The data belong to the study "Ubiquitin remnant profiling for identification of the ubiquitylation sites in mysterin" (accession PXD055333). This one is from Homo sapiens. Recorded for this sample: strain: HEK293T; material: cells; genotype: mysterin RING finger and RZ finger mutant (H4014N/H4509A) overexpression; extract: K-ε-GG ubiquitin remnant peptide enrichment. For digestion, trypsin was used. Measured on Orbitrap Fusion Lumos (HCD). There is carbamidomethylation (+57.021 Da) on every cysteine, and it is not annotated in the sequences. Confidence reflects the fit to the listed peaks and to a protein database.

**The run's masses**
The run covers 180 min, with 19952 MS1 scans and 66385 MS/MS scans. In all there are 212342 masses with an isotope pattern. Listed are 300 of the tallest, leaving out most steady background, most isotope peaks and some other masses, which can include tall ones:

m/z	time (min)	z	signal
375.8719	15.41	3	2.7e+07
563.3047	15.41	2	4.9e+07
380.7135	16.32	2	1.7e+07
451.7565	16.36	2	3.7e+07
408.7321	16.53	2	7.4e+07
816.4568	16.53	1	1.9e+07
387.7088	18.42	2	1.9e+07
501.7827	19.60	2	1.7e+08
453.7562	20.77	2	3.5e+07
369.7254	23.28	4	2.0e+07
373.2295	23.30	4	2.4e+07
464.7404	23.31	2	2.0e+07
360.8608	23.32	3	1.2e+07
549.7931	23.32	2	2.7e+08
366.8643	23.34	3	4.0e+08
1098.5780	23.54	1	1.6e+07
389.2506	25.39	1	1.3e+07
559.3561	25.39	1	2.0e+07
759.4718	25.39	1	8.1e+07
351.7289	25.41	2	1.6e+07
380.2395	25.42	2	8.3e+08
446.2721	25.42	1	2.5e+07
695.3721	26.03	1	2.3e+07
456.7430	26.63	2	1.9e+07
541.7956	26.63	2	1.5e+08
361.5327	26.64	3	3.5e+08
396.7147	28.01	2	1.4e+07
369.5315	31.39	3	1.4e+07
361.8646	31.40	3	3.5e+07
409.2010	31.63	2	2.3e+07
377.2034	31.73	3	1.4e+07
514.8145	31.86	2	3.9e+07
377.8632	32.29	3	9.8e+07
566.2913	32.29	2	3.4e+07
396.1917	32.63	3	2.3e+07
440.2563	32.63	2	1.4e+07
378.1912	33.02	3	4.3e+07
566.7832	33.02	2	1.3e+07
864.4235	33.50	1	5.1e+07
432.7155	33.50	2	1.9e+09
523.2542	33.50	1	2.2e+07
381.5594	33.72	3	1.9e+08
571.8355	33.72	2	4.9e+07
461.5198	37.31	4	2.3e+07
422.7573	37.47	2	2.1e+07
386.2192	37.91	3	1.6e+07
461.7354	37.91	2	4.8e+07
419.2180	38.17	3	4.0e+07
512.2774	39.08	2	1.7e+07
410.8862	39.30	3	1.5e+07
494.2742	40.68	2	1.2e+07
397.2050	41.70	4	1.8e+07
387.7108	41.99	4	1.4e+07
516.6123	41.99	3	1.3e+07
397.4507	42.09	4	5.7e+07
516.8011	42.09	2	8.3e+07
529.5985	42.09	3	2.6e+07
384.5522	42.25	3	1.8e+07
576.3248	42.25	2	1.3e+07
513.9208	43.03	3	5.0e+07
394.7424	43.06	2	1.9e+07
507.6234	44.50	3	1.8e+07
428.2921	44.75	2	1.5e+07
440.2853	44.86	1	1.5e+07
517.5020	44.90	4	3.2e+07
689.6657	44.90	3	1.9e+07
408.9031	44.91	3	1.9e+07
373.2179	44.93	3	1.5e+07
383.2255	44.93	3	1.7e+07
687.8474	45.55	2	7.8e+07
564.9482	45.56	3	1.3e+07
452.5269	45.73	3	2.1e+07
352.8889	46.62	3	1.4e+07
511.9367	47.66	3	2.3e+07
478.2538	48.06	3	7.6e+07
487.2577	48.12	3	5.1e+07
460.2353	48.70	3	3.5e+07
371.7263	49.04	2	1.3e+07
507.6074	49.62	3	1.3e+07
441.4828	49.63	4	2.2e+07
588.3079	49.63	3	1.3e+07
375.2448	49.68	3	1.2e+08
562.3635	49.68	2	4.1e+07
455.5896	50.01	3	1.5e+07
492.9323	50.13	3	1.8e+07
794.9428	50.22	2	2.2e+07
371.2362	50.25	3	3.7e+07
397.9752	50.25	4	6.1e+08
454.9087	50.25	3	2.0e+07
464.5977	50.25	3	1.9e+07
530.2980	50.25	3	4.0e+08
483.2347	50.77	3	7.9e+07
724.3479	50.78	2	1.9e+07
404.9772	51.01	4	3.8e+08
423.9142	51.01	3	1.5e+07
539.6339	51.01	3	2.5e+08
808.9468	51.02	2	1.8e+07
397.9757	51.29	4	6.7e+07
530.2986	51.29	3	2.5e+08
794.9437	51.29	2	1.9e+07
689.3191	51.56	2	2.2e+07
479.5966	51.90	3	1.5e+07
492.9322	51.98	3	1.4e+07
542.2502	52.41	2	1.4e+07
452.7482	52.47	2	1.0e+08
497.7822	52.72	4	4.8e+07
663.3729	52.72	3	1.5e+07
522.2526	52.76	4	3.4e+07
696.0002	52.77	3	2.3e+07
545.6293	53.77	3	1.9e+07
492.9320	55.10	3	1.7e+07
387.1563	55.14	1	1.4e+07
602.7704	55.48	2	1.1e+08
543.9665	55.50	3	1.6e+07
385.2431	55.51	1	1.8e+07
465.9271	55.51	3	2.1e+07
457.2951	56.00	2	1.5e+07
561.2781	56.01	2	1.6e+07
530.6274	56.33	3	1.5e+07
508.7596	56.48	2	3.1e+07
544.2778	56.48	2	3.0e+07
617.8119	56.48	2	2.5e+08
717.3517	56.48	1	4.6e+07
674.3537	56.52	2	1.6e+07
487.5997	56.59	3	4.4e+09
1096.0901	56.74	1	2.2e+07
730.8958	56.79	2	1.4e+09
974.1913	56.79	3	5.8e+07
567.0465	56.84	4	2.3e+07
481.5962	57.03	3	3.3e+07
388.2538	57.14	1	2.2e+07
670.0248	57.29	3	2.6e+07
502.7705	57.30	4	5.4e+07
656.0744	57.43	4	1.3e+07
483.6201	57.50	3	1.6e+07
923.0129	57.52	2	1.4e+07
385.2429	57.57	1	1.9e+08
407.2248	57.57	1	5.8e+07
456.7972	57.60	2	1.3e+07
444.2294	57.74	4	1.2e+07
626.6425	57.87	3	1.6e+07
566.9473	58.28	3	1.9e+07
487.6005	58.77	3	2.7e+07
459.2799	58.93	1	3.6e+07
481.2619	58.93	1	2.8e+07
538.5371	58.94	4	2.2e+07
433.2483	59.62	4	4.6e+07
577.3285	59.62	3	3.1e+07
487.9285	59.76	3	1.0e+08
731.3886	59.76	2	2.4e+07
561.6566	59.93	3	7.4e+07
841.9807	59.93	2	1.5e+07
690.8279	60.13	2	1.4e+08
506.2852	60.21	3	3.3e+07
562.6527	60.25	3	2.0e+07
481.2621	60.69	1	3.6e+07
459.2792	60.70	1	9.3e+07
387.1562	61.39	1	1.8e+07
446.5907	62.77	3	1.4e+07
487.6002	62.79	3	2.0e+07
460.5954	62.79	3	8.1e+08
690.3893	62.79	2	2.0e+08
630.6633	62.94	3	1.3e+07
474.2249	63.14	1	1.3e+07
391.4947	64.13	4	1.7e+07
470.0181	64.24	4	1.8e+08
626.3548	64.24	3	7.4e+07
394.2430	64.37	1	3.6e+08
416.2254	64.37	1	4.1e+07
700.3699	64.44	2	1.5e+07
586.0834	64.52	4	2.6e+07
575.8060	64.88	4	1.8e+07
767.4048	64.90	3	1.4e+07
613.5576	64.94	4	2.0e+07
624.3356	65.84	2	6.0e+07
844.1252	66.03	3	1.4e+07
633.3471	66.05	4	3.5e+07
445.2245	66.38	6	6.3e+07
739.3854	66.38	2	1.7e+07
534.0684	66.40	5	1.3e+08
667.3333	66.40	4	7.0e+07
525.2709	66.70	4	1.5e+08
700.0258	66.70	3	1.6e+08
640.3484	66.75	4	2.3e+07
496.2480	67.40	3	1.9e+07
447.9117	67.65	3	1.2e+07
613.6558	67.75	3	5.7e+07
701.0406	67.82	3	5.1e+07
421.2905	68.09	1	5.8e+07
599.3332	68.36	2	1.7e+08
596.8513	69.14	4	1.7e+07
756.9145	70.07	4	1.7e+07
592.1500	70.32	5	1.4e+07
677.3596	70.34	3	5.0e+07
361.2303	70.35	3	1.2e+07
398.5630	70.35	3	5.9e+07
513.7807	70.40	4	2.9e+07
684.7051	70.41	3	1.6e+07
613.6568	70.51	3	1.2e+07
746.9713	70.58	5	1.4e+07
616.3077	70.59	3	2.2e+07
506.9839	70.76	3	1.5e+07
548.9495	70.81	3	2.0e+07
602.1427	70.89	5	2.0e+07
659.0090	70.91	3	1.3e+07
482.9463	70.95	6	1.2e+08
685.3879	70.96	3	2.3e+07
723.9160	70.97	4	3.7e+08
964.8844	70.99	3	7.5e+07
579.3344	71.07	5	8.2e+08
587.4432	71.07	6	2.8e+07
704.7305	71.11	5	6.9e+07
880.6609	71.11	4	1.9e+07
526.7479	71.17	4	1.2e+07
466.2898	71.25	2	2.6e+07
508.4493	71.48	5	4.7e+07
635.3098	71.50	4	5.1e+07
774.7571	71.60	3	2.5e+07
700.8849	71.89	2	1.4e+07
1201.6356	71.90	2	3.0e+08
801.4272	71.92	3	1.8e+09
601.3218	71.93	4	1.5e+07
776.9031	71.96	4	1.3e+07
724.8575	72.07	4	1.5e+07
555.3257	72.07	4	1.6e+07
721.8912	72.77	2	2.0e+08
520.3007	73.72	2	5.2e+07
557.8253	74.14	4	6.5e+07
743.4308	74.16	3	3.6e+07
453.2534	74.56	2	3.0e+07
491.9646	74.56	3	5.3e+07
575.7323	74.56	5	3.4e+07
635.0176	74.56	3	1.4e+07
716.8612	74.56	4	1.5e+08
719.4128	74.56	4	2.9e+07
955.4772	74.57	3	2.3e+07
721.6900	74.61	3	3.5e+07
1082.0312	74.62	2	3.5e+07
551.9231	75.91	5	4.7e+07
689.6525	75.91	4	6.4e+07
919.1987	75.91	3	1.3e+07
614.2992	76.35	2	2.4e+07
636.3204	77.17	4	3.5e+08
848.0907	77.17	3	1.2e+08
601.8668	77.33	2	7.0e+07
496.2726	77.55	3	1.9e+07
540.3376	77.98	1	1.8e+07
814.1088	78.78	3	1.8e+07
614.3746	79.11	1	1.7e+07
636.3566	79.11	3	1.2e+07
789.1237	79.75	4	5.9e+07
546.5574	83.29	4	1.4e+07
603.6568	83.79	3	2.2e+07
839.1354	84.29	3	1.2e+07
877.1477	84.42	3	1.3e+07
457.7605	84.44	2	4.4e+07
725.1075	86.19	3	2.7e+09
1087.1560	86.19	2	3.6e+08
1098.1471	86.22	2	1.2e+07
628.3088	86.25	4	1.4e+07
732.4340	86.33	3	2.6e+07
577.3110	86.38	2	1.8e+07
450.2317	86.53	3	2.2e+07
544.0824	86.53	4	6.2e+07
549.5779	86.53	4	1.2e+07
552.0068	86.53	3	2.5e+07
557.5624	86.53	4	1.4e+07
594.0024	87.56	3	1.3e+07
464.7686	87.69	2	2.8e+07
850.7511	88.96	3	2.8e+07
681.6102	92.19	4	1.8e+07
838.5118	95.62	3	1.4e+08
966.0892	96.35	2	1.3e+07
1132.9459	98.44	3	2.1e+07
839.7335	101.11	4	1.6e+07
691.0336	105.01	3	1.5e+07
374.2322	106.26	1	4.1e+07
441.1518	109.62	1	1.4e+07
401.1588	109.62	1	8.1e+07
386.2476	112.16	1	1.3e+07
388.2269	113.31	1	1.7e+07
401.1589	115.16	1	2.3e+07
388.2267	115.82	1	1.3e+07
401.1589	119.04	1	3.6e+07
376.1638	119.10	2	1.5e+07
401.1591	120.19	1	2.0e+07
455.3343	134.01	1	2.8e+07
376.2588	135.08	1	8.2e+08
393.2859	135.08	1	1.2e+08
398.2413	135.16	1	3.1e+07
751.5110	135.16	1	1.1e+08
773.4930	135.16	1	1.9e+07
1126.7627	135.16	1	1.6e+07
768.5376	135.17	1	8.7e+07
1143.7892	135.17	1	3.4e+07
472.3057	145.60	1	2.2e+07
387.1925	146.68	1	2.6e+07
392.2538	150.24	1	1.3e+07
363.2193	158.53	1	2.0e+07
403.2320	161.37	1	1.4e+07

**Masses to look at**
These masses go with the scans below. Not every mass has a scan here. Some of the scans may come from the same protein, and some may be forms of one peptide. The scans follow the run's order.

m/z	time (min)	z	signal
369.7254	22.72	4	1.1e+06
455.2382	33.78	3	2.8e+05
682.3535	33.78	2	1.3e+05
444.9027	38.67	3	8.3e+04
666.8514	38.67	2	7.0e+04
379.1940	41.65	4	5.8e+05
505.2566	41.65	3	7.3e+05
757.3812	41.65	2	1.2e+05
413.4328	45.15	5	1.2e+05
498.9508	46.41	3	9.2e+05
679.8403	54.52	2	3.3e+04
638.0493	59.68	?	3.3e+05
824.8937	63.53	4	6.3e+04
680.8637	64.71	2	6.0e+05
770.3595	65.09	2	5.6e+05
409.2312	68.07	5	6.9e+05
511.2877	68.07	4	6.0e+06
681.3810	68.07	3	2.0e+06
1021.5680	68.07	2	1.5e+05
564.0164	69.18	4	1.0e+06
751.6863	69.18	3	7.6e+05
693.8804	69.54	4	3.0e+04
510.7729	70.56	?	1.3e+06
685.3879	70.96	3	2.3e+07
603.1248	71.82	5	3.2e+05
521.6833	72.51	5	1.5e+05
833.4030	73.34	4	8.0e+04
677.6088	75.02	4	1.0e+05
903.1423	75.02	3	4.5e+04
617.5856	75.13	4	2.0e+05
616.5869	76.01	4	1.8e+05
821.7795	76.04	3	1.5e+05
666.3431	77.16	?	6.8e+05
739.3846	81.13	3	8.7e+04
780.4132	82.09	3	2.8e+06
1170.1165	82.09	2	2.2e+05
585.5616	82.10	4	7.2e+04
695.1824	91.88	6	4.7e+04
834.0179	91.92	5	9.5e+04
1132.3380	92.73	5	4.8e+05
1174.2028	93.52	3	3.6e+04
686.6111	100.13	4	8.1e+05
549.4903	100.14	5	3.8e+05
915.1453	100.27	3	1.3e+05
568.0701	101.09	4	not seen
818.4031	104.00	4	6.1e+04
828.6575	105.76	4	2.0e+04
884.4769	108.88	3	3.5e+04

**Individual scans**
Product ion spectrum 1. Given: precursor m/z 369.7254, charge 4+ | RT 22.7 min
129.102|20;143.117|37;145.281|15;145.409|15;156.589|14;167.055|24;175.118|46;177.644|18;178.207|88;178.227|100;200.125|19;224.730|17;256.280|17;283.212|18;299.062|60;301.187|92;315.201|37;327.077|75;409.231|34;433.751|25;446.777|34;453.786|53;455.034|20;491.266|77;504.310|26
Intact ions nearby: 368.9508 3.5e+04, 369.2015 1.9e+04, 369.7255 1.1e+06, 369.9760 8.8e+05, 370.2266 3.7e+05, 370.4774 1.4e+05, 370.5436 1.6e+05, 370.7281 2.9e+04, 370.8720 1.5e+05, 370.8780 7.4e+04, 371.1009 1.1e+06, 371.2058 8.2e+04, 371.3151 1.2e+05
Best match: unassigned

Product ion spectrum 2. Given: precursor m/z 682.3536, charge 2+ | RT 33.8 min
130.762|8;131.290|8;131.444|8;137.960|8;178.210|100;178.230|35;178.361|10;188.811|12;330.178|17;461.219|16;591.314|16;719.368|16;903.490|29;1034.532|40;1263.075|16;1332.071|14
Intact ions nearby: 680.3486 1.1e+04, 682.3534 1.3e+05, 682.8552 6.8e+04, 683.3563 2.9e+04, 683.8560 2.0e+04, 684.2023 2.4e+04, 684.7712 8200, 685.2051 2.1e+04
Best match: SK(gg)MAIQTQQSK (prob. 0.90)
Labelled peaks: b2 330.18, b3 461.22, y5 591.31, y6 719.37, y8 903.49, y9 1034.53

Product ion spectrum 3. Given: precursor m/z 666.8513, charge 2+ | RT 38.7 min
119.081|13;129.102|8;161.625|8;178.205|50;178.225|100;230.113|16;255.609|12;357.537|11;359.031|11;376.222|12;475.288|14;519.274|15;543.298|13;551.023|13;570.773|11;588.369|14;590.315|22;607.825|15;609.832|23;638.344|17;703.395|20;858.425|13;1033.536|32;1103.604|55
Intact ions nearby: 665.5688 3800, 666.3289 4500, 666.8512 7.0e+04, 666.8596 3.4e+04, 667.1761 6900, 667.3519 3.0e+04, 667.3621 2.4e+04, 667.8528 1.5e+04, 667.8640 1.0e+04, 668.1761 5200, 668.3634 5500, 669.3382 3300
Best match: GK(gg)DCAVIVTQK (prob. 0.99)
Labelled peaks: y1-18 129.10, y3 376.22, y4 475.29, y5 588.37, y10^2 638.34, b7 858.43, y9 1033.54

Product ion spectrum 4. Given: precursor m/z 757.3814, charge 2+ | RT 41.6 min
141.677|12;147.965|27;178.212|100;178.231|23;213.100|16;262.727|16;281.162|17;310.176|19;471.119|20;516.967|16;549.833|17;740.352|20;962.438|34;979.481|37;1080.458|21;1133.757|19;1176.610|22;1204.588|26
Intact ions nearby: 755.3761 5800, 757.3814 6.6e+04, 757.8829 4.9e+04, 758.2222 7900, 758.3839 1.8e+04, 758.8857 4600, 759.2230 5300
Best match: ARYEAANWK(gg)YK (prob. 0.60)
Labelled peaks: y2 310.18, b8 962.44, b9 1204.59

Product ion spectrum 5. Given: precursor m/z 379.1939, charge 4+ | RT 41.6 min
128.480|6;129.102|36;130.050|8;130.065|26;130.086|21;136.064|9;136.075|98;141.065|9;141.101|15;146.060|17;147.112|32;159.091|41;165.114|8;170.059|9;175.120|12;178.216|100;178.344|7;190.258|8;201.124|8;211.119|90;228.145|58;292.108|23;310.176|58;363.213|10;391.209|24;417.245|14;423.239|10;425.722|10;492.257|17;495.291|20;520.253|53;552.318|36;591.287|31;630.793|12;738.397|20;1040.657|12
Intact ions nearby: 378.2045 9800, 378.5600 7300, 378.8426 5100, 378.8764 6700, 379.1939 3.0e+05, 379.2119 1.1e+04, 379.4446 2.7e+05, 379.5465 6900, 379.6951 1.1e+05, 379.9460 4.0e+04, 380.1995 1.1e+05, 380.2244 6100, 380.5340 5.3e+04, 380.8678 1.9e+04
Best match: ARYEAANWK(gg)YK (prob. 0.99)
Labelled peaks: y1-18 129.10, y1-17 130.09, imm(Y) 136.08, y1 147.11, imm(W) 159.09, b2-17 211.12, b2 228.15, y2 310.18, a3 363.21, b3 391.21, a4 492.26, b4 520.25, y3 552.32, b5 591.29, y4 738.40

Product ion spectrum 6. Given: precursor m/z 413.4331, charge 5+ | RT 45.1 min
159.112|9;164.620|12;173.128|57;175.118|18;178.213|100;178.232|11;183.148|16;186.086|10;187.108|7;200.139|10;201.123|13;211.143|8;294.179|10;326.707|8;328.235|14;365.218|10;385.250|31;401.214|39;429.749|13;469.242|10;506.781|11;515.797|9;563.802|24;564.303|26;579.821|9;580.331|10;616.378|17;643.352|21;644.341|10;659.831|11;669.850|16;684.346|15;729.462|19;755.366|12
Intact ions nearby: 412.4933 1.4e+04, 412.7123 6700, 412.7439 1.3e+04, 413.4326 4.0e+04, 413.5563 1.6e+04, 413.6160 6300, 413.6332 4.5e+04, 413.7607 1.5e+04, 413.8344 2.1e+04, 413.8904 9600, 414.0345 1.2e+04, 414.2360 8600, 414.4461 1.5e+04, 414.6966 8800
Best match: VSLANLKPNPGSK(gg)K(gg)PER (prob. 0.20); or VSLANLK(gg)PNPGSKK(gg)PER (prob. 0.15)
These differ only in where the modification sits.
Labelled peaks under the best match: a2 159.11, y1 175.12, b2 187.11, y3 401.21, y8^2 563.80, y8^2 M+1 564.30, y4 643.35

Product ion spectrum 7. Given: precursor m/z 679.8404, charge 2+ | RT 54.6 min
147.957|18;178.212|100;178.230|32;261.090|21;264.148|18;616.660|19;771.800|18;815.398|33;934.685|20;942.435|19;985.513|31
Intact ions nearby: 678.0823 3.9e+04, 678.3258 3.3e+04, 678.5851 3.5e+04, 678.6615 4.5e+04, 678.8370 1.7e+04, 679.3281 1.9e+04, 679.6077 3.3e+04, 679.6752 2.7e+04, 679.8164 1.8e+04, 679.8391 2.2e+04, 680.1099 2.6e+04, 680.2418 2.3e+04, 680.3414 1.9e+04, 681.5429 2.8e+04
Best match: MEIGLPDEK(gg)GR (prob. 0.90)
Labelled peaks: b2 261.09, y6 815.40, y8 985.51

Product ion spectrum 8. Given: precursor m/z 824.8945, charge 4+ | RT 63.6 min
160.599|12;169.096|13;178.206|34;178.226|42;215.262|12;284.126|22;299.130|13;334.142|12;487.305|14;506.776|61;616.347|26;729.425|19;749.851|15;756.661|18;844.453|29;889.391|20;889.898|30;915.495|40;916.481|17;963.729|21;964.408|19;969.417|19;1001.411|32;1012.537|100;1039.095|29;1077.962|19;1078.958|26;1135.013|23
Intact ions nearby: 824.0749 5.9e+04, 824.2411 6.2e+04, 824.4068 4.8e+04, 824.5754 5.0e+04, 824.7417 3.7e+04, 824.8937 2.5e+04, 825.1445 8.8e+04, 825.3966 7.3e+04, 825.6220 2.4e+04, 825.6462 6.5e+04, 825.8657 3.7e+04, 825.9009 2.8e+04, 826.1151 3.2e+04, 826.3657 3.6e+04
Best match: QNK(gg)ANTAQEQQYGSHEENLPADLEALQR (prob. 0.60)
Labelled peaks: int(PA) 169.10, int(PAD) 284.13, y4 487.31, y9^2 506.78, y5 616.35, y6 729.43, y7 844.45, y8 915.50, y9 1012.54, b18-17^2 1077.96

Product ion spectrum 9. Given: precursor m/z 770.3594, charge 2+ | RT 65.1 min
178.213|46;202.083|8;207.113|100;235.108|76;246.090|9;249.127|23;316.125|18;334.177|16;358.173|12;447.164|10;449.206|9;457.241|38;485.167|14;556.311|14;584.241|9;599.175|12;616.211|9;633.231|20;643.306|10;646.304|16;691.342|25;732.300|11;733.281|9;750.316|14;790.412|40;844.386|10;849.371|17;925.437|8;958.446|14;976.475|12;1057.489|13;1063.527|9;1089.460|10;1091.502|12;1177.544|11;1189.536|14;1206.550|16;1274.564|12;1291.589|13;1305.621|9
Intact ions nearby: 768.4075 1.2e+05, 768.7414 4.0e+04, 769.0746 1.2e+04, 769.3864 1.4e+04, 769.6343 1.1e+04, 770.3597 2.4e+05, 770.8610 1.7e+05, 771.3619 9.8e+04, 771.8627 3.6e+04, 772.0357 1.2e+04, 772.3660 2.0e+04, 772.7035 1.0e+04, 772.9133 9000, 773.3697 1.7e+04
Best match: SFVDK(gg)VGESNNMV (prob. 0.99)
Labelled peaks: int(SN) 202.08, a2 207.11, b2 235.11, int(NM) 246.09, y2 249.13, int(SNN) 316.13, b3 334.18, int(DK(gg)) 358.17, int(SNNM) 447.16, b4 449.21, int(VDK(gg)) 457.24, int(VDK(gg)V) 556.31, b11^2 646.30, b5 691.34, y7-18 732.30, y7-17 733.28, y7 750.32, b6 790.41, y8 849.37, b8-18 958.45, b8 976.48, y9 1091.50, b10 1177.54, y10-17 1189.54, y10 1206.55, b11-17 1274.56, b11 1291.59, y11 1305.62

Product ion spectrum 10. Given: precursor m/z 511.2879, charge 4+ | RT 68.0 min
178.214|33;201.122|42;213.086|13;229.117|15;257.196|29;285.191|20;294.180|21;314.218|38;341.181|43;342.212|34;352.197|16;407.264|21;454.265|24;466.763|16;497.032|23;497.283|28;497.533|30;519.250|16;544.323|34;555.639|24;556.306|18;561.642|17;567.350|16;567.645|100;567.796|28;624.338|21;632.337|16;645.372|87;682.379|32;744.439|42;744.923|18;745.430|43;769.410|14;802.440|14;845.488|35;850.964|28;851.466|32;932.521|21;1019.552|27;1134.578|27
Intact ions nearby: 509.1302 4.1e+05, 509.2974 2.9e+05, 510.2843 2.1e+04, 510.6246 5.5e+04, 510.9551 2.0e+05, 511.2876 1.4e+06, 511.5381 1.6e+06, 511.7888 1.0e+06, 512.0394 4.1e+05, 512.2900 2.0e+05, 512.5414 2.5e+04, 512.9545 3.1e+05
Best match: K(gg)VPDKLLDSSTVTHLFK (prob. 0.99)
Labelled peaks: int(TV) 201.12, int(PD) 213.09, int(LD) 229.12, y2 294.18, a2 314.22, int(PDK) 341.18, b2 342.21, int(THL) 352.20, y3 407.26, int(PDKL) 454.27, y8^2 466.76, y4 544.32, int(PDKLL) 567.35, y15^3 567.65, y10^2 567.80, y11^2 624.34, y5 645.37, int(PDKLLD) 682.38, y6 744.44, y13^2 744.92, y14^2 802.44, y7 845.49, y15^2 850.96, y15^2 M+1 851.47, y8 932.52, y9 1019.55, y10 1134.58

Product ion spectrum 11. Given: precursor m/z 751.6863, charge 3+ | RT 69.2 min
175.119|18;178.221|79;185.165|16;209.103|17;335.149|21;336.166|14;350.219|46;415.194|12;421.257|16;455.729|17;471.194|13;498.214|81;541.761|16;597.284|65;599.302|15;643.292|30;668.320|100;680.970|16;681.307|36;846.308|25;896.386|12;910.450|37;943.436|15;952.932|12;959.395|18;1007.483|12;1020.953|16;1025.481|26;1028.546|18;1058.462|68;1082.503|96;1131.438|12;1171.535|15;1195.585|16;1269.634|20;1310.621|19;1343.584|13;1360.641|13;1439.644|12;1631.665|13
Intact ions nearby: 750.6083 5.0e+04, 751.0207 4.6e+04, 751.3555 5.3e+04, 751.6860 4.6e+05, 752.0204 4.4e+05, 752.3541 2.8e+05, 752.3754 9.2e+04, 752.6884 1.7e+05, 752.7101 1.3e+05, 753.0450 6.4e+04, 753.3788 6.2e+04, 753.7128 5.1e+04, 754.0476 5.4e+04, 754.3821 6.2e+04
Best match: IVHAFDMEDLGDK(gg)AVYCR (prob. 0.99)
Labelled peaks: y1 175.12, a2 185.17, int(HA) 209.10, y2 335.15, b3 350.22, int(GDK(gg)) 415.19, b4 421.26, y6^2 455.73, y3 498.21, y8^2 541.76, y4 597.28, y5 668.32, y16^3 680.97, y16^3 M+1 681.31, y6 910.45, b8 943.44, y7-18 1007.48, y16^2 1020.95, y7 1025.48, b9 1058.46, y8 1082.50, b10 1171.54, y9 1195.59, y10 1310.62, b12 1343.58, y11 1439.64

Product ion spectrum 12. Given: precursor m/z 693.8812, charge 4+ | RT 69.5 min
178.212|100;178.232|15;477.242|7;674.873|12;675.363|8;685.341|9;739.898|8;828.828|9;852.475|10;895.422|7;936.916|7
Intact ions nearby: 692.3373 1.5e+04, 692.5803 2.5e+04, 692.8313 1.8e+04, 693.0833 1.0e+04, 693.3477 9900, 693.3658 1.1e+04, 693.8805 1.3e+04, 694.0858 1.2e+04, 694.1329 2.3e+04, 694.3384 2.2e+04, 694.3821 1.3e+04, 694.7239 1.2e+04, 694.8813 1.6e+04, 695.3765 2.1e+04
Best match: NSDRTPLVSVLLEGPPHSGK(gg)TALAAK (prob. 0.50); or NSDRTPLVSVLLEGPPHSGKTALAAK(gg) (prob. 0.10)
These differ only in where the modification sits.
Labelled peaks under the best match: b9-17^2 477.24, y13^2 674.87, y16^2 852.48

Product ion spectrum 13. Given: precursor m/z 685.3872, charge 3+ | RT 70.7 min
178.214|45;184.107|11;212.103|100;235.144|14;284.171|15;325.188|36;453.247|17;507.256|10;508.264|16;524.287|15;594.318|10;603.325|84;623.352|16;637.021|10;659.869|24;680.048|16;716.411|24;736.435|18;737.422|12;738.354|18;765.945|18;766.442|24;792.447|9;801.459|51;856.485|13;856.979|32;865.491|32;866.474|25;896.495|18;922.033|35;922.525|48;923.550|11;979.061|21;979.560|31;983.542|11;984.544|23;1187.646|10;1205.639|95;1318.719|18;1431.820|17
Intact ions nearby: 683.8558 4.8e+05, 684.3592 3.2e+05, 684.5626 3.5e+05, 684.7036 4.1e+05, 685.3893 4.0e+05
Best match: GRNHPDFPKRLLTAYIR (prob. 0.60)
Labelled peaks: b10-18^2 594.32, b10^2 603.33, y5 623.35, b11^2 659.87, b12^2 716.41, y6 736.44, b10-18 1187.65, b10 1205.64, b11 1318.72, b12 1431.82

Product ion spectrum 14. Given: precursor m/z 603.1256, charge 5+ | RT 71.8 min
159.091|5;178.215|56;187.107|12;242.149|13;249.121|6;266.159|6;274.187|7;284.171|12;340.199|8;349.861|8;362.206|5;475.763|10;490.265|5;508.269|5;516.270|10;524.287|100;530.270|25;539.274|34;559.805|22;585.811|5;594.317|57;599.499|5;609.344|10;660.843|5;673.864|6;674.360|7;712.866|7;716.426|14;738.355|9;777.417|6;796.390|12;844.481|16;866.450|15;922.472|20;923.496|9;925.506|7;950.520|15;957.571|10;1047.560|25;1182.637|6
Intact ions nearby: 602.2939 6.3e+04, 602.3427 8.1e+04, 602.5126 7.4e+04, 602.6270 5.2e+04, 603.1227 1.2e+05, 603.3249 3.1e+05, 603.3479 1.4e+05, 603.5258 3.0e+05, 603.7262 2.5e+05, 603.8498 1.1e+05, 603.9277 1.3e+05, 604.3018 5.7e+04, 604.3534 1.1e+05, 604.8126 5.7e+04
Best match: AAVAWEAGKPLSIEEIEVAPPK(gg)AHEVR (prob. 0.90)
Labelled peaks: imm(W) 159.09, b3 242.15, y2 274.19, y8^3 349.86, y7^2 475.76, y8^2 524.29, y9^2 559.81, y10^2 609.34, y11^2 673.86, y11^2 M+1 674.36, b8-18 738.36, b9-18 866.45, y7 950.52, y8 1047.56
Probable second peptide in the scan: FTIQLQLSQK/2 at m/z 603.35, with b2 249.12, b3 362.21, b4 490.27, y6 716.43, y8 957.57

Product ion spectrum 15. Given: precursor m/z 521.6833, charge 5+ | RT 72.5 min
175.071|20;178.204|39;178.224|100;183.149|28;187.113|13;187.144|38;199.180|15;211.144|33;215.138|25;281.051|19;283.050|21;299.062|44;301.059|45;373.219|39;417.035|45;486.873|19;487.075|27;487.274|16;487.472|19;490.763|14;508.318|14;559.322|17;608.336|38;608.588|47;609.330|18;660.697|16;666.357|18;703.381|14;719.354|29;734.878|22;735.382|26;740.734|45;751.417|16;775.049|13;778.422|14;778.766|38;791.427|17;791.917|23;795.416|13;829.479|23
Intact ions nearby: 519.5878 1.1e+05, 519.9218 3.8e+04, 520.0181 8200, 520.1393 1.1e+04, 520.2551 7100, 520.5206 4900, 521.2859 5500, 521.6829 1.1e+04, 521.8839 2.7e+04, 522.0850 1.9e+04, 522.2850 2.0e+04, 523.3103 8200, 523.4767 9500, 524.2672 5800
Best match: SSPLIQFHLLHSKFHLCSVPTR (prob. 0.90)
Labelled peaks: b2 175.07, y3^2 187.11, y3 373.22, y20^5 486.87, y20^5 M+1 487.08, y20^5 M+2 487.27, y20^5 M+3 487.47, y5 559.32, b6-18 608.34, b6-17 609.33, y11^2 666.36, y6 719.35, y12^2 734.88, y12^2 M+1 735.38, y18^3 740.73, y19^3 778.42, y13^2 791.43

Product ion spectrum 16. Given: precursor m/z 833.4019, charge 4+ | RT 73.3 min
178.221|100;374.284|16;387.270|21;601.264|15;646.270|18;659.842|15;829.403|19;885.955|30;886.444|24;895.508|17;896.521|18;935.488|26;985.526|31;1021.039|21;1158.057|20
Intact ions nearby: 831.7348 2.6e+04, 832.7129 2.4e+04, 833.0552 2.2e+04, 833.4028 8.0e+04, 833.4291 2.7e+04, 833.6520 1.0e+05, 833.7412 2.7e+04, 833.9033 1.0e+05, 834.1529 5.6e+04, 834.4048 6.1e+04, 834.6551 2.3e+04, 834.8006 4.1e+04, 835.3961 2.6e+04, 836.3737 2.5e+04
Best match: CPTDELSLTNCAVVNEK(gg)DFQSGQHVIVR (prob. 0.60)
Labelled peaks: y3 387.27, y14^2 885.96, y8 895.51, y15^2 935.49

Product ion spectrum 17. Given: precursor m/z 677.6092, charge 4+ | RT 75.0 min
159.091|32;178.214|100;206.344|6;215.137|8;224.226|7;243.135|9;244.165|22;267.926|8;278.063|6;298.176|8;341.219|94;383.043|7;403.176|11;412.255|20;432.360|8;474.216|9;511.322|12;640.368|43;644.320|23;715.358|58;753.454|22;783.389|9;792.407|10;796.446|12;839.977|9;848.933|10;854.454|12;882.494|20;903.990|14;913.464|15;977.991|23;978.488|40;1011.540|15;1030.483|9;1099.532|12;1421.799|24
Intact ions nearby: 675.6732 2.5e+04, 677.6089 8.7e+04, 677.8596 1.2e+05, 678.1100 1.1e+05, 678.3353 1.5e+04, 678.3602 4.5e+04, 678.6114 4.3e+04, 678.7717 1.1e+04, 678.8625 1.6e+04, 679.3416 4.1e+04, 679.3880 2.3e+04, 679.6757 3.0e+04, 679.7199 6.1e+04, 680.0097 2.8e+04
Best match: CK(gg)AAVAWEAGKPLSIEEIEVAPPK (prob. 0.99)
Labelled peaks: imm(W) 159.09, int(IE) 243.14, y2 244.17, int(PLS) 298.18, y3 341.22, b2 403.18, y4 412.26, b3 474.22, y5 511.32, y6 640.37, b5 644.32, b6 715.36, y7 753.45, b14-18^2 783.39, b14^2 792.41, b23^3 854.45, y8 882.49, y17^2 903.99, b16^2 913.46, b17^2 977.99, b17^2 M+1 978.49, y9 1011.54, b8 1030.48, y13 1421.80

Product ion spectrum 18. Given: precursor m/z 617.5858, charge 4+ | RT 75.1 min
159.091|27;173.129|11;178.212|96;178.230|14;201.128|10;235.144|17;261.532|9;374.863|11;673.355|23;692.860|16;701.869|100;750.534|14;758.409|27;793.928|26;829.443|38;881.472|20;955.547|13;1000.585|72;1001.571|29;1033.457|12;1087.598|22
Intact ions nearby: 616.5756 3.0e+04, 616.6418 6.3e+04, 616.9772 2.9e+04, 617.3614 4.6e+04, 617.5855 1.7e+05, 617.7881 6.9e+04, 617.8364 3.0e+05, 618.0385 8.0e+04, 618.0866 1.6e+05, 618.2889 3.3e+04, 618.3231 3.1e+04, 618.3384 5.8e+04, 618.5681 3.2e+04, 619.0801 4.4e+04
Best match: YVASYLLAALGGNSSPSAKDIK(gg)K (prob. 0.45); or YVASYLLAALGGNSSPSAK(gg)DIKK (prob. 0.35); or YVASYLLAALGGNSSPSAKDIKK(gg) (prob. 0.05)
These differ only in where the modification sits.
Labelled peaks under the best match: a2 235.14, y12^2 673.36, y13-18^2 692.86, y13^2 701.87, y14^2 758.41, y15^2 793.93, y16^2 829.44, b8 881.47, y8 1000.59, y9 1087.60

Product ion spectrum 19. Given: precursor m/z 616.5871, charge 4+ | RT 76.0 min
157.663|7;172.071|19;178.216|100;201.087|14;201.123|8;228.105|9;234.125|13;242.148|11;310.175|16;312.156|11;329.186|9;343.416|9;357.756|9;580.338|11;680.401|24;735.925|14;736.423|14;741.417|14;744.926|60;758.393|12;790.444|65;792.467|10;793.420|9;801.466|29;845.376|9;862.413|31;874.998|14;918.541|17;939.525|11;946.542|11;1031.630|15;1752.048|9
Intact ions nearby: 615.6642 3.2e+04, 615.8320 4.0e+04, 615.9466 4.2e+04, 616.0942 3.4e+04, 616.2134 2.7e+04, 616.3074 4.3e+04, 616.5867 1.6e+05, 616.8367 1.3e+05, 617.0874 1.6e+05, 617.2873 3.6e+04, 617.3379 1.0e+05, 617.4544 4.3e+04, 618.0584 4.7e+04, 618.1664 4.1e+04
Best match: GNATK(gg)EFIESLQLKPGQVVYK (prob. 0.99)
Labelled peaks: b2 172.07, int(SL) 201.12, int(LQ) 242.15, y2 310.18, y10^2 580.34, y12^2 680.40, y13-18^2 735.93, y13-18^2 M+1 736.42, y13^2 744.93, y7 790.44, y14-18^2 792.47, y14^2 801.47, b7-17 845.38, b7 862.41, y15^2 875.00, y8 918.54, y16^2 939.53, y9 1031.63

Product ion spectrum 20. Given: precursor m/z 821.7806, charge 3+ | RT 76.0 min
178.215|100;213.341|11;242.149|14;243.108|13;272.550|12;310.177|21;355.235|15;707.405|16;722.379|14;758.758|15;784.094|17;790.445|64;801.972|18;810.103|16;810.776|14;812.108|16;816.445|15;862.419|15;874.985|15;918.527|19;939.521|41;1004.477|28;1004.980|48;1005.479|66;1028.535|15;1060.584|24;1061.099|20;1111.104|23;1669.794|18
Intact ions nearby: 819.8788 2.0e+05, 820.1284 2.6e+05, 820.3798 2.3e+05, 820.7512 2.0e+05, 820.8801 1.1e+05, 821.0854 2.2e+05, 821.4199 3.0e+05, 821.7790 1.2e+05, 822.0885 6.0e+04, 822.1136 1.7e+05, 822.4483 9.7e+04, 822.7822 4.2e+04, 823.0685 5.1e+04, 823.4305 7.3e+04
Same neutral mass as scan 19, in a different charge state and at about the same time. Shared peaks include that scan's b7, y2, y7, y8, y15^2 and y16^2.
Best match: GNATK(gg)EFIESLQLKPGQVVYK (prob. 0.90)
Labelled peaks: b3 243.11, y2 310.18, int(LQL) 355.24, y7 790.45, b7 862.42, y15^2 874.99, y8 918.53, y16^2 939.52, y17^2 1060.58, y18^2 1111.10

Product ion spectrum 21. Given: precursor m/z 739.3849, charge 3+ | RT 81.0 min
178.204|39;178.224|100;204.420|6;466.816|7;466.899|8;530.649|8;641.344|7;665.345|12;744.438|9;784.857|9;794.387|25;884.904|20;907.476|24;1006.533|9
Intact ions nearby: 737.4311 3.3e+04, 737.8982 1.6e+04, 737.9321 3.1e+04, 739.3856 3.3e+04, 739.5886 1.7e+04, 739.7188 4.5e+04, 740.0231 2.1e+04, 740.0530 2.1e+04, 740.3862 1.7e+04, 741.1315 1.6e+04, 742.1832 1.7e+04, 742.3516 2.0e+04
Best match: LTGLHK(gg)MWEVLESTTQTK (prob. 0.60)
Labelled peaks: y6 665.35, y7 794.39, y8 907.48, y9 1006.53

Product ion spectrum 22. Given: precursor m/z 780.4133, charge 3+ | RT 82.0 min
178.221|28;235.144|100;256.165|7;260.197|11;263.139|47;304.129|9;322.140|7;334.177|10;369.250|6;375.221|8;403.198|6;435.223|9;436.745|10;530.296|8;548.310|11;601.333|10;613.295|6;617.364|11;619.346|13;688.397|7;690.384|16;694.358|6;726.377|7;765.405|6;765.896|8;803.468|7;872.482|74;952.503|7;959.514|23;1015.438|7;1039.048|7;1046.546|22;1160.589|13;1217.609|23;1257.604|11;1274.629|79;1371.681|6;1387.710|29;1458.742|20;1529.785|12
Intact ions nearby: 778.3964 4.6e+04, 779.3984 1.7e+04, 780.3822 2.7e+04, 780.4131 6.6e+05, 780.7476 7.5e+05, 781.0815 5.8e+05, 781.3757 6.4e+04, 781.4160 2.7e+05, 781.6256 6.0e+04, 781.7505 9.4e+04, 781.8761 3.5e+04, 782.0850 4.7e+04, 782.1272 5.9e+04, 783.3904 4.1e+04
Best match: YVASYLLAALGGNSSPSAK(gg)DIK (prob. 0.99)
Labelled peaks: a2 235.14, int(LAA) 256.17, y2 260.20, b2 263.14, int(ASY-18) 304.13, int(ASY) 322.14, b3 334.18, int(LLAA) 369.25, y3 375.22, b4-18 403.20, int(ASYL) 435.22, y7^2 436.75, int(PSAK(gg)D) 613.30, y4 617.36, y5 688.40, y13^2 694.36, int(PSAK(gg)DI) 726.38, y15^2 765.41, y7 872.48, b9 952.50, y8 959.51, y20^2 1039.05, y9 1046.55, y10 1160.59, y11 1217.61, y12-17 1257.60, y12 1274.63, y13 1387.71, y14 1458.74, y15 1529.79

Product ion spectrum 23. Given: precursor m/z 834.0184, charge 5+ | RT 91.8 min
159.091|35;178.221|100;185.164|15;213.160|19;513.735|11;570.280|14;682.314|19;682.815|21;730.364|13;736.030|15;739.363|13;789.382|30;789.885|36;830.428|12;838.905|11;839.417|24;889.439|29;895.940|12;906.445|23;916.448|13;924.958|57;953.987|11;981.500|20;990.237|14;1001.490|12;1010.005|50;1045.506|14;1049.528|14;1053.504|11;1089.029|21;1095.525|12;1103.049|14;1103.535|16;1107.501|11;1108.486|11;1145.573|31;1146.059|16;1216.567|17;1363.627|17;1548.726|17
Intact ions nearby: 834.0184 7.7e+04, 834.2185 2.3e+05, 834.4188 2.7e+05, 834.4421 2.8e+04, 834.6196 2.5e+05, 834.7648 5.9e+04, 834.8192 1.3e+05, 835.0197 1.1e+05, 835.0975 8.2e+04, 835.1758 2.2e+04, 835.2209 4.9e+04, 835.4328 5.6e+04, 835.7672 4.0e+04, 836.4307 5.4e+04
Best match: RPGEEGTVMSLAGKYTLNNWLATVTLGQAGMHATYYHK (prob. 0.60)
Labelled peaks: imm(W) 159.09, b10-18^2 513.74, b11-18^2 570.28, y12^2 682.31, y12^2 M+1 682.82, y14^2 789.38, y14^2 M+1 789.89, y22^3 830.43, y15^2 838.91, b16^2 839.42, y16^2 889.44, y17-17^2 916.45, y17^2 924.96, y18^2 981.50, b19-17^2 1001.49, b19^2 1010.01, b20^2 1103.05, y9 1107.50, y12 1363.63

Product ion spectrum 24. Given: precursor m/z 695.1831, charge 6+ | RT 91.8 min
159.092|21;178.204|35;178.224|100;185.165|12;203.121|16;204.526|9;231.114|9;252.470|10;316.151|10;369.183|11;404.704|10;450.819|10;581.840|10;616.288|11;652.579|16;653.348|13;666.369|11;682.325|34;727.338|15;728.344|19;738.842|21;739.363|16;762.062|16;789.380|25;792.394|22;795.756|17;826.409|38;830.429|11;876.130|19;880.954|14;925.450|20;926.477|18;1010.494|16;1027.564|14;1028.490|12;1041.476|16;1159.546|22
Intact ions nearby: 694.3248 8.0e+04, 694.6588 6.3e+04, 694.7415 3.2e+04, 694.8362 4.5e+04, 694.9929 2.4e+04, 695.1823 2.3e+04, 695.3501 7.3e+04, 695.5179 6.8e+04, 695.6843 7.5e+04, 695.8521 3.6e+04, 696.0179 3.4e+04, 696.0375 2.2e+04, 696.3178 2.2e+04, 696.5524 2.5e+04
Best match: RPGEEGTVMSLAGKYTLNNWLATVTLGQAGMHATYYHK (prob. 0.60)
Labelled peaks: imm(W) 159.09, b8-18^2 404.70, y12^2 682.33, b7 727.34, y13^2 738.84, y14^2 789.38, b8 826.41, y22^3 830.43

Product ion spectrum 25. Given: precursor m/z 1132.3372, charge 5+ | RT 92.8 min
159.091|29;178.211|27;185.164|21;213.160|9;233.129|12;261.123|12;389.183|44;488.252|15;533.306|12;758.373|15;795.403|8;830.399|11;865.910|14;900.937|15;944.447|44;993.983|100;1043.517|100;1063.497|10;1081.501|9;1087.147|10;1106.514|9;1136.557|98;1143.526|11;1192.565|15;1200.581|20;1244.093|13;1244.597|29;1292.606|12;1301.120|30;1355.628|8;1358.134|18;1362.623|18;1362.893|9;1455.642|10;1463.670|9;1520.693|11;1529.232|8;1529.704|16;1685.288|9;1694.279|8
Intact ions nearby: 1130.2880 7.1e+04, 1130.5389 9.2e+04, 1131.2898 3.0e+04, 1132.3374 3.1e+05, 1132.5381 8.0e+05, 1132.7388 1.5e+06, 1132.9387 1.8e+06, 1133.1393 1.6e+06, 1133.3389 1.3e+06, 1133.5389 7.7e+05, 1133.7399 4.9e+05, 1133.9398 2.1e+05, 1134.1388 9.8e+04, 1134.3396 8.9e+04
Best match: unassigned

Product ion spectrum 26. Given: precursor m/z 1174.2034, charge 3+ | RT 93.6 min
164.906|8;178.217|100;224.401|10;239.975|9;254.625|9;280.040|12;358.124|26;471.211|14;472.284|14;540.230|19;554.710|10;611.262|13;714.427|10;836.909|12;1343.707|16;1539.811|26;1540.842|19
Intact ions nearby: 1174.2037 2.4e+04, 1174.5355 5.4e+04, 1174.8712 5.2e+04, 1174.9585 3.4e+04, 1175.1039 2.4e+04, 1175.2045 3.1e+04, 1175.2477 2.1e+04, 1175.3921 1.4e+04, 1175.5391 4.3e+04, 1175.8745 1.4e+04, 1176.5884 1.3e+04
Best match: (ac)-AEDLSAATSYTEDDFYCPVCQEVLK(gg)TPVR (prob. 0.60)
Labelled peaks: b3 358.12, b4 471.21, y4 472.28, b5-18 540.23, b6-18 611.26, y5 714.43, y10 1343.71, y12 1539.81

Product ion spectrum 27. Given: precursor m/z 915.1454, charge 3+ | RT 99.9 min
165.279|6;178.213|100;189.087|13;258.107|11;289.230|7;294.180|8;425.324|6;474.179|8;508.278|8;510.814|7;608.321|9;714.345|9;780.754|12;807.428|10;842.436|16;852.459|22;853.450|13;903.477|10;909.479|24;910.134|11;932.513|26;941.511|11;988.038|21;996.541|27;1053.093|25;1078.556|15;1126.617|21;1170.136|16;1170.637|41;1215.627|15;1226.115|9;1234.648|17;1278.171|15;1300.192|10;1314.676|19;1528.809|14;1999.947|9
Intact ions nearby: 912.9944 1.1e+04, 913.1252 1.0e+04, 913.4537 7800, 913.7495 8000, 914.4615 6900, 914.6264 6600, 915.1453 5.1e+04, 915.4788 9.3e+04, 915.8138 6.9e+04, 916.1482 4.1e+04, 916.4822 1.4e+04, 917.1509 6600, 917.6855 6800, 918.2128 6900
Best match: STSESFIQHIVSLVHHVKEQYFK (prob. 0.99)
Labelled peaks: b2 189.09, b3-18 258.11, y2 294.18, b5-18 474.18, y9^2 608.32, y5 714.35, y13^2 807.43, y6 842.44, prec-17^3 909.48, y15^2 932.51, y7 941.51, y16-17^2 988.04, y16^2 996.54, y17^2 1053.09, y8 1078.56, y18^2 1126.62, y19^2 1170.14, y19^2 M+1 1170.64, y9 1215.63, y20^2 1234.65, y21^2 1278.17, y10 1314.68, b14 1528.81

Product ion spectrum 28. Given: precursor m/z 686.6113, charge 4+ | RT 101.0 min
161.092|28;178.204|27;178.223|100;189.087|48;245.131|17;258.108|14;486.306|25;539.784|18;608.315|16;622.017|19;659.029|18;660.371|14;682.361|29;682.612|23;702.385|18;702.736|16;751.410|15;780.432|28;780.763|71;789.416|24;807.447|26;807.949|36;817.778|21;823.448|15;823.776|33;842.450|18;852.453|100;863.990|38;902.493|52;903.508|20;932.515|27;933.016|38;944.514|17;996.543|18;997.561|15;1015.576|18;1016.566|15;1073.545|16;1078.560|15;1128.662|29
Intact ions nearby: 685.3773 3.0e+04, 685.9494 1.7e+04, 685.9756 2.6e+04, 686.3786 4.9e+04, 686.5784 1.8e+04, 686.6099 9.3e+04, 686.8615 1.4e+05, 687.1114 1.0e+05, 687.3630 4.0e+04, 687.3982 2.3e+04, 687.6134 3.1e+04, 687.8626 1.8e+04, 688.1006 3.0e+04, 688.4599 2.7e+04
The same neutral mass as scan 27, at another charge. Recurring here: that scan's b2, y6, y8, y9^2, y15^2 and y16^2.
Best match: STSESFIQHIVSLVHHVKEQYFK (prob. 0.99)
Labelled peaks: a2 161.09, b2 189.09, b3-18 258.11, y8^2 539.78, y9^2 608.32, y15^3 622.02, prec-17^4 682.36, prec-17^4 M+1 682.61, y17^3 702.39, y18^3 751.41, y19^3 780.43, y19^3 M+1 780.76, y13^2 807.45, y13^2 M+1 807.95, y20^3 823.45, y20^3 M+1 823.78, y6 842.45, y21^3 852.45, y14^2 863.99, y15^2 932.52, y15^2 M+1 933.02, y16^2 996.54, y8 1078.56

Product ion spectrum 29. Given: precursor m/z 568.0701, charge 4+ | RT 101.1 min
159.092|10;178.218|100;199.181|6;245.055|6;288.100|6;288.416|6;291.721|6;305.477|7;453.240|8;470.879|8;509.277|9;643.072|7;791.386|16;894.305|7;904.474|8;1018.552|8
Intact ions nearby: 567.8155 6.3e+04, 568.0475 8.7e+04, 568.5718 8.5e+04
Best match: LADLK(gg)QLWGLLIEETEKR (prob. 0.60)
Labelled peaks: imm(W) 159.09, y8^2 509.28, y6 791.39, y7 904.47

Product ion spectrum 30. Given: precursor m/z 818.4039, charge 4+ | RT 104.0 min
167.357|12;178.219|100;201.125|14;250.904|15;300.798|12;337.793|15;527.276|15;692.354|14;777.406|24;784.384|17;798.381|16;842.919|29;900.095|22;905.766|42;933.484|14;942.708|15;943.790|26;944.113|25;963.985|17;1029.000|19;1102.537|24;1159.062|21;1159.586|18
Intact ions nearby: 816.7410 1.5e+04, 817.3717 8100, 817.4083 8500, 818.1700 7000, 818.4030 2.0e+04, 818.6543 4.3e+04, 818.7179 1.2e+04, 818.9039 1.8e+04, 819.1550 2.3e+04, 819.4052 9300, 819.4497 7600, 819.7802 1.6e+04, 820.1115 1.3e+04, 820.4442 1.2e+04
Best match: QSIINPDWNFEK(gg)MGIGGLDKEFSDIFR (prob. 0.90)
Labelled peaks: y12^2 692.35, y14^2 777.41, y6 784.38, y15^2 842.92, y22^3 905.77, y23^3 943.79, y16^2 963.99, y19^2 1159.06

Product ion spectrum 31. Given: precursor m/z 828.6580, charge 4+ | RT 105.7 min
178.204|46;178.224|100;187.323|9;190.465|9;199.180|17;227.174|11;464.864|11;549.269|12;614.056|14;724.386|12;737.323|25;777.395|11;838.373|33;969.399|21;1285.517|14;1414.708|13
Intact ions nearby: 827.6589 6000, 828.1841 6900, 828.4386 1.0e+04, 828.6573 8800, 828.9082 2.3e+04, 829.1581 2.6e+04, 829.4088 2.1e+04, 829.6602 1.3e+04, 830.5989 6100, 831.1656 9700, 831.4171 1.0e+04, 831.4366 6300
Best match: LLDSSTVTHLFK(gg)ITENIGCVMTGMTADSR (prob. 0.60)
Labelled peaks: a2 199.18, b2 227.17, y5 549.27, y7 737.32, y8 838.37, y9 969.40, y12 1285.52

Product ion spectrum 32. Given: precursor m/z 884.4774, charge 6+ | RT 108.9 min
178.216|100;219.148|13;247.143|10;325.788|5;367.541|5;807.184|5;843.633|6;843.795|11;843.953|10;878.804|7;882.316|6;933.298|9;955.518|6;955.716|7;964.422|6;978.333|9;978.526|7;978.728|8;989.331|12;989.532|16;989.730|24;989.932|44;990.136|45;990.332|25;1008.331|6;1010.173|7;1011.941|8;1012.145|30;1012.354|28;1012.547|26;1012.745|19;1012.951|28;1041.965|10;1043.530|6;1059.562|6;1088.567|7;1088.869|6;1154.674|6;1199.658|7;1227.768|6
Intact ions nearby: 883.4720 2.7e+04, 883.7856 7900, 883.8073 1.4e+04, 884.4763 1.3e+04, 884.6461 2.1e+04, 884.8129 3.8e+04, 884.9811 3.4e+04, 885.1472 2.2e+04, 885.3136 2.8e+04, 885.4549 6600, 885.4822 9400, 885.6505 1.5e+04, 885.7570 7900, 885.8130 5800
Best match: no peptide assigned

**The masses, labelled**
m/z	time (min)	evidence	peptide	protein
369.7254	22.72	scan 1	unknown	-
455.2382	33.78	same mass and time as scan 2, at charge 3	SK(gg)MAIQTQQSK	TOMM40
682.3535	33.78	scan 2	SK(gg)MAIQTQQSK	TOMM40
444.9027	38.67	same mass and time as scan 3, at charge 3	GK(gg)DCAVIVTQK	PSMA6
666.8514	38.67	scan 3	GK(gg)DCAVIVTQK	PSMA6
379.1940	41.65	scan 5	ARYEAANWK(gg)YK	PSMA6
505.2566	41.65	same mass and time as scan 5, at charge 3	ARYEAANWK(gg)YK	PSMA6
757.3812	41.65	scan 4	ARYEAANWK(gg)YK (uncertain)	PSMA6, if the peptide is right
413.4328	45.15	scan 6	VSLANLKPNPGSK(gg)K(gg)PER (only a guess)	MRPL15, if the peptide is right
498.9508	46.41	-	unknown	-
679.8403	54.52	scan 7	MEIGLPDEK(gg)GR	NSF
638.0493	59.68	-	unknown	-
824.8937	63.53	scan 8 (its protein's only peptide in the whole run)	QNK(gg)ANTAQEQQYGSHEENLPADLEALQR (uncertain)	GJC1, if the peptide is right (rests on one peptide)
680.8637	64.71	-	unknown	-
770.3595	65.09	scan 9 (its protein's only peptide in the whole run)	SFVDK(gg)VGESNNMV	GOLT1B (rests on one peptide)
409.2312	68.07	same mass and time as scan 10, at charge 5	K(gg)VPDKLLDSSTVTHLFK	PSMA6
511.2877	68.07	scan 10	K(gg)VPDKLLDSSTVTHLFK	PSMA6
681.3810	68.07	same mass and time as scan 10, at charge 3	K(gg)VPDKLLDSSTVTHLFK	PSMA6
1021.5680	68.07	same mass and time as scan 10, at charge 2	K(gg)VPDKLLDSSTVTHLFK	PSMA6
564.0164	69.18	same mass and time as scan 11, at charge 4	IVHAFDMEDLGDK(gg)AVYCR	CISD1
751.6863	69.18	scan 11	IVHAFDMEDLGDK(gg)AVYCR	CISD1
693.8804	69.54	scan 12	NSDRTPLVSVLLEGPPHSGK(gg)TALAAK (uncertain)	NSF, if the peptide is right
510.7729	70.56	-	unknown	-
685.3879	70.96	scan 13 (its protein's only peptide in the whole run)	GRNHPDFPKRLLTAYIR (uncertain)	UBTFL6, if the peptide is right (rests on one peptide)
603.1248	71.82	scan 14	AAVAWEAGKPLSIEEIEVAPPK(gg)AHEVR	ADH5
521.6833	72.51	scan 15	SSPLIQFHLLHSKFHLCSVPTR	AP2A2
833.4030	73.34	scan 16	CPTDELSLTNCAVVNEK(gg)DFQSGQHVIVR (uncertain)	NSF, if the peptide is right
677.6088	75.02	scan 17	CK(gg)AAVAWEAGKPLSIEEIEVAPPK	ADH5
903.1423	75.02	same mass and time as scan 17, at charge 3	CK(gg)AAVAWEAGKPLSIEEIEVAPPK	ADH5
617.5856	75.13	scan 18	YVASYLLAALGGNSSPSAKDIK(gg)K (site uncertain)	RPLP2
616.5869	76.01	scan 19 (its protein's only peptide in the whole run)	GNATK(gg)EFIESLQLKPGQVVYK	ZDHHC3 (rests on one peptide)
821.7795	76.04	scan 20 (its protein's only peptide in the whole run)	GNATK(gg)EFIESLQLKPGQVVYK	ZDHHC3 (rests on one peptide)
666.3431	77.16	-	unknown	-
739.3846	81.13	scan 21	LTGLHK(gg)MWEVLESTTQTK (uncertain)	SPTBN1, if the peptide is right
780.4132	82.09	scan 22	YVASYLLAALGGNSSPSAK(gg)DIK	RPLP2
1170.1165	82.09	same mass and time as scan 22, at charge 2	YVASYLLAALGGNSSPSAK(gg)DIK	RPLP2
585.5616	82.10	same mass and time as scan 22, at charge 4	YVASYLLAALGGNSSPSAK(gg)DIK	RPLP2
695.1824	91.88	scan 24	RPGEEGTVMSLAGKYTLNNWLATVTLGQAGMHATYYHK (uncertain)	TOMM40, if the peptide is right
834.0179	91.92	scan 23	RPGEEGTVMSLAGKYTLNNWLATVTLGQAGMHATYYHK (uncertain)	TOMM40, if the peptide is right
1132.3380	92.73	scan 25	unknown	-
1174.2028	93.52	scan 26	(ac)-AEDLSAATSYTEDDFYCPVCQEVLK(gg)TPVR (uncertain)	RNF138, if the peptide is right
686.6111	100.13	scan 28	STSESFIQHIVSLVHHVKEQYFK	BCLAF1
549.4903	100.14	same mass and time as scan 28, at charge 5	STSESFIQHIVSLVHHVKEQYFK	BCLAF1
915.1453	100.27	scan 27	STSESFIQHIVSLVHHVKEQYFK	BCLAF1
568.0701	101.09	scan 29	LADLK(gg)QLWGLLIEETEKR (uncertain)	SPTBN1, if the peptide is right
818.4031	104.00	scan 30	QSIINPDWNFEK(gg)MGIGGLDKEFSDIFR	NSF
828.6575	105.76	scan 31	LLDSSTVTHLFK(gg)ITENIGCVMTGMTADSR (uncertain)	PSMA6, if the peptide is right
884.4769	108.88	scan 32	unknown	-

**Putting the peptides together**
- Scans 3, 5 and 10: 3 peptides of Proteasome subunit alpha type-6 (PSMA6, P60900). These scans cover residues 44-71 and 94-104 of its 246 residues. Scans 4 and 31 may belong here too.
- Scans 7 and 30: 2 peptides of Vesicle-fusing ATPase (NSF, P46459). These scans cover residues 206-232 and 393-403 of its 744 residues. Scans 12 and 16 may belong here too.
- Scans 14 and 17: 2 peptides of Alcohol dehydrogenase class-3 (ADH5, P11766). These scans cover residues 8-36 of its 374 residues.
- Scans 18 and 22: 2 peptides of Large ribosomal subunit protein P2 (RPLP2, P05387). These scans cover residues 3-25 of its 115 residues.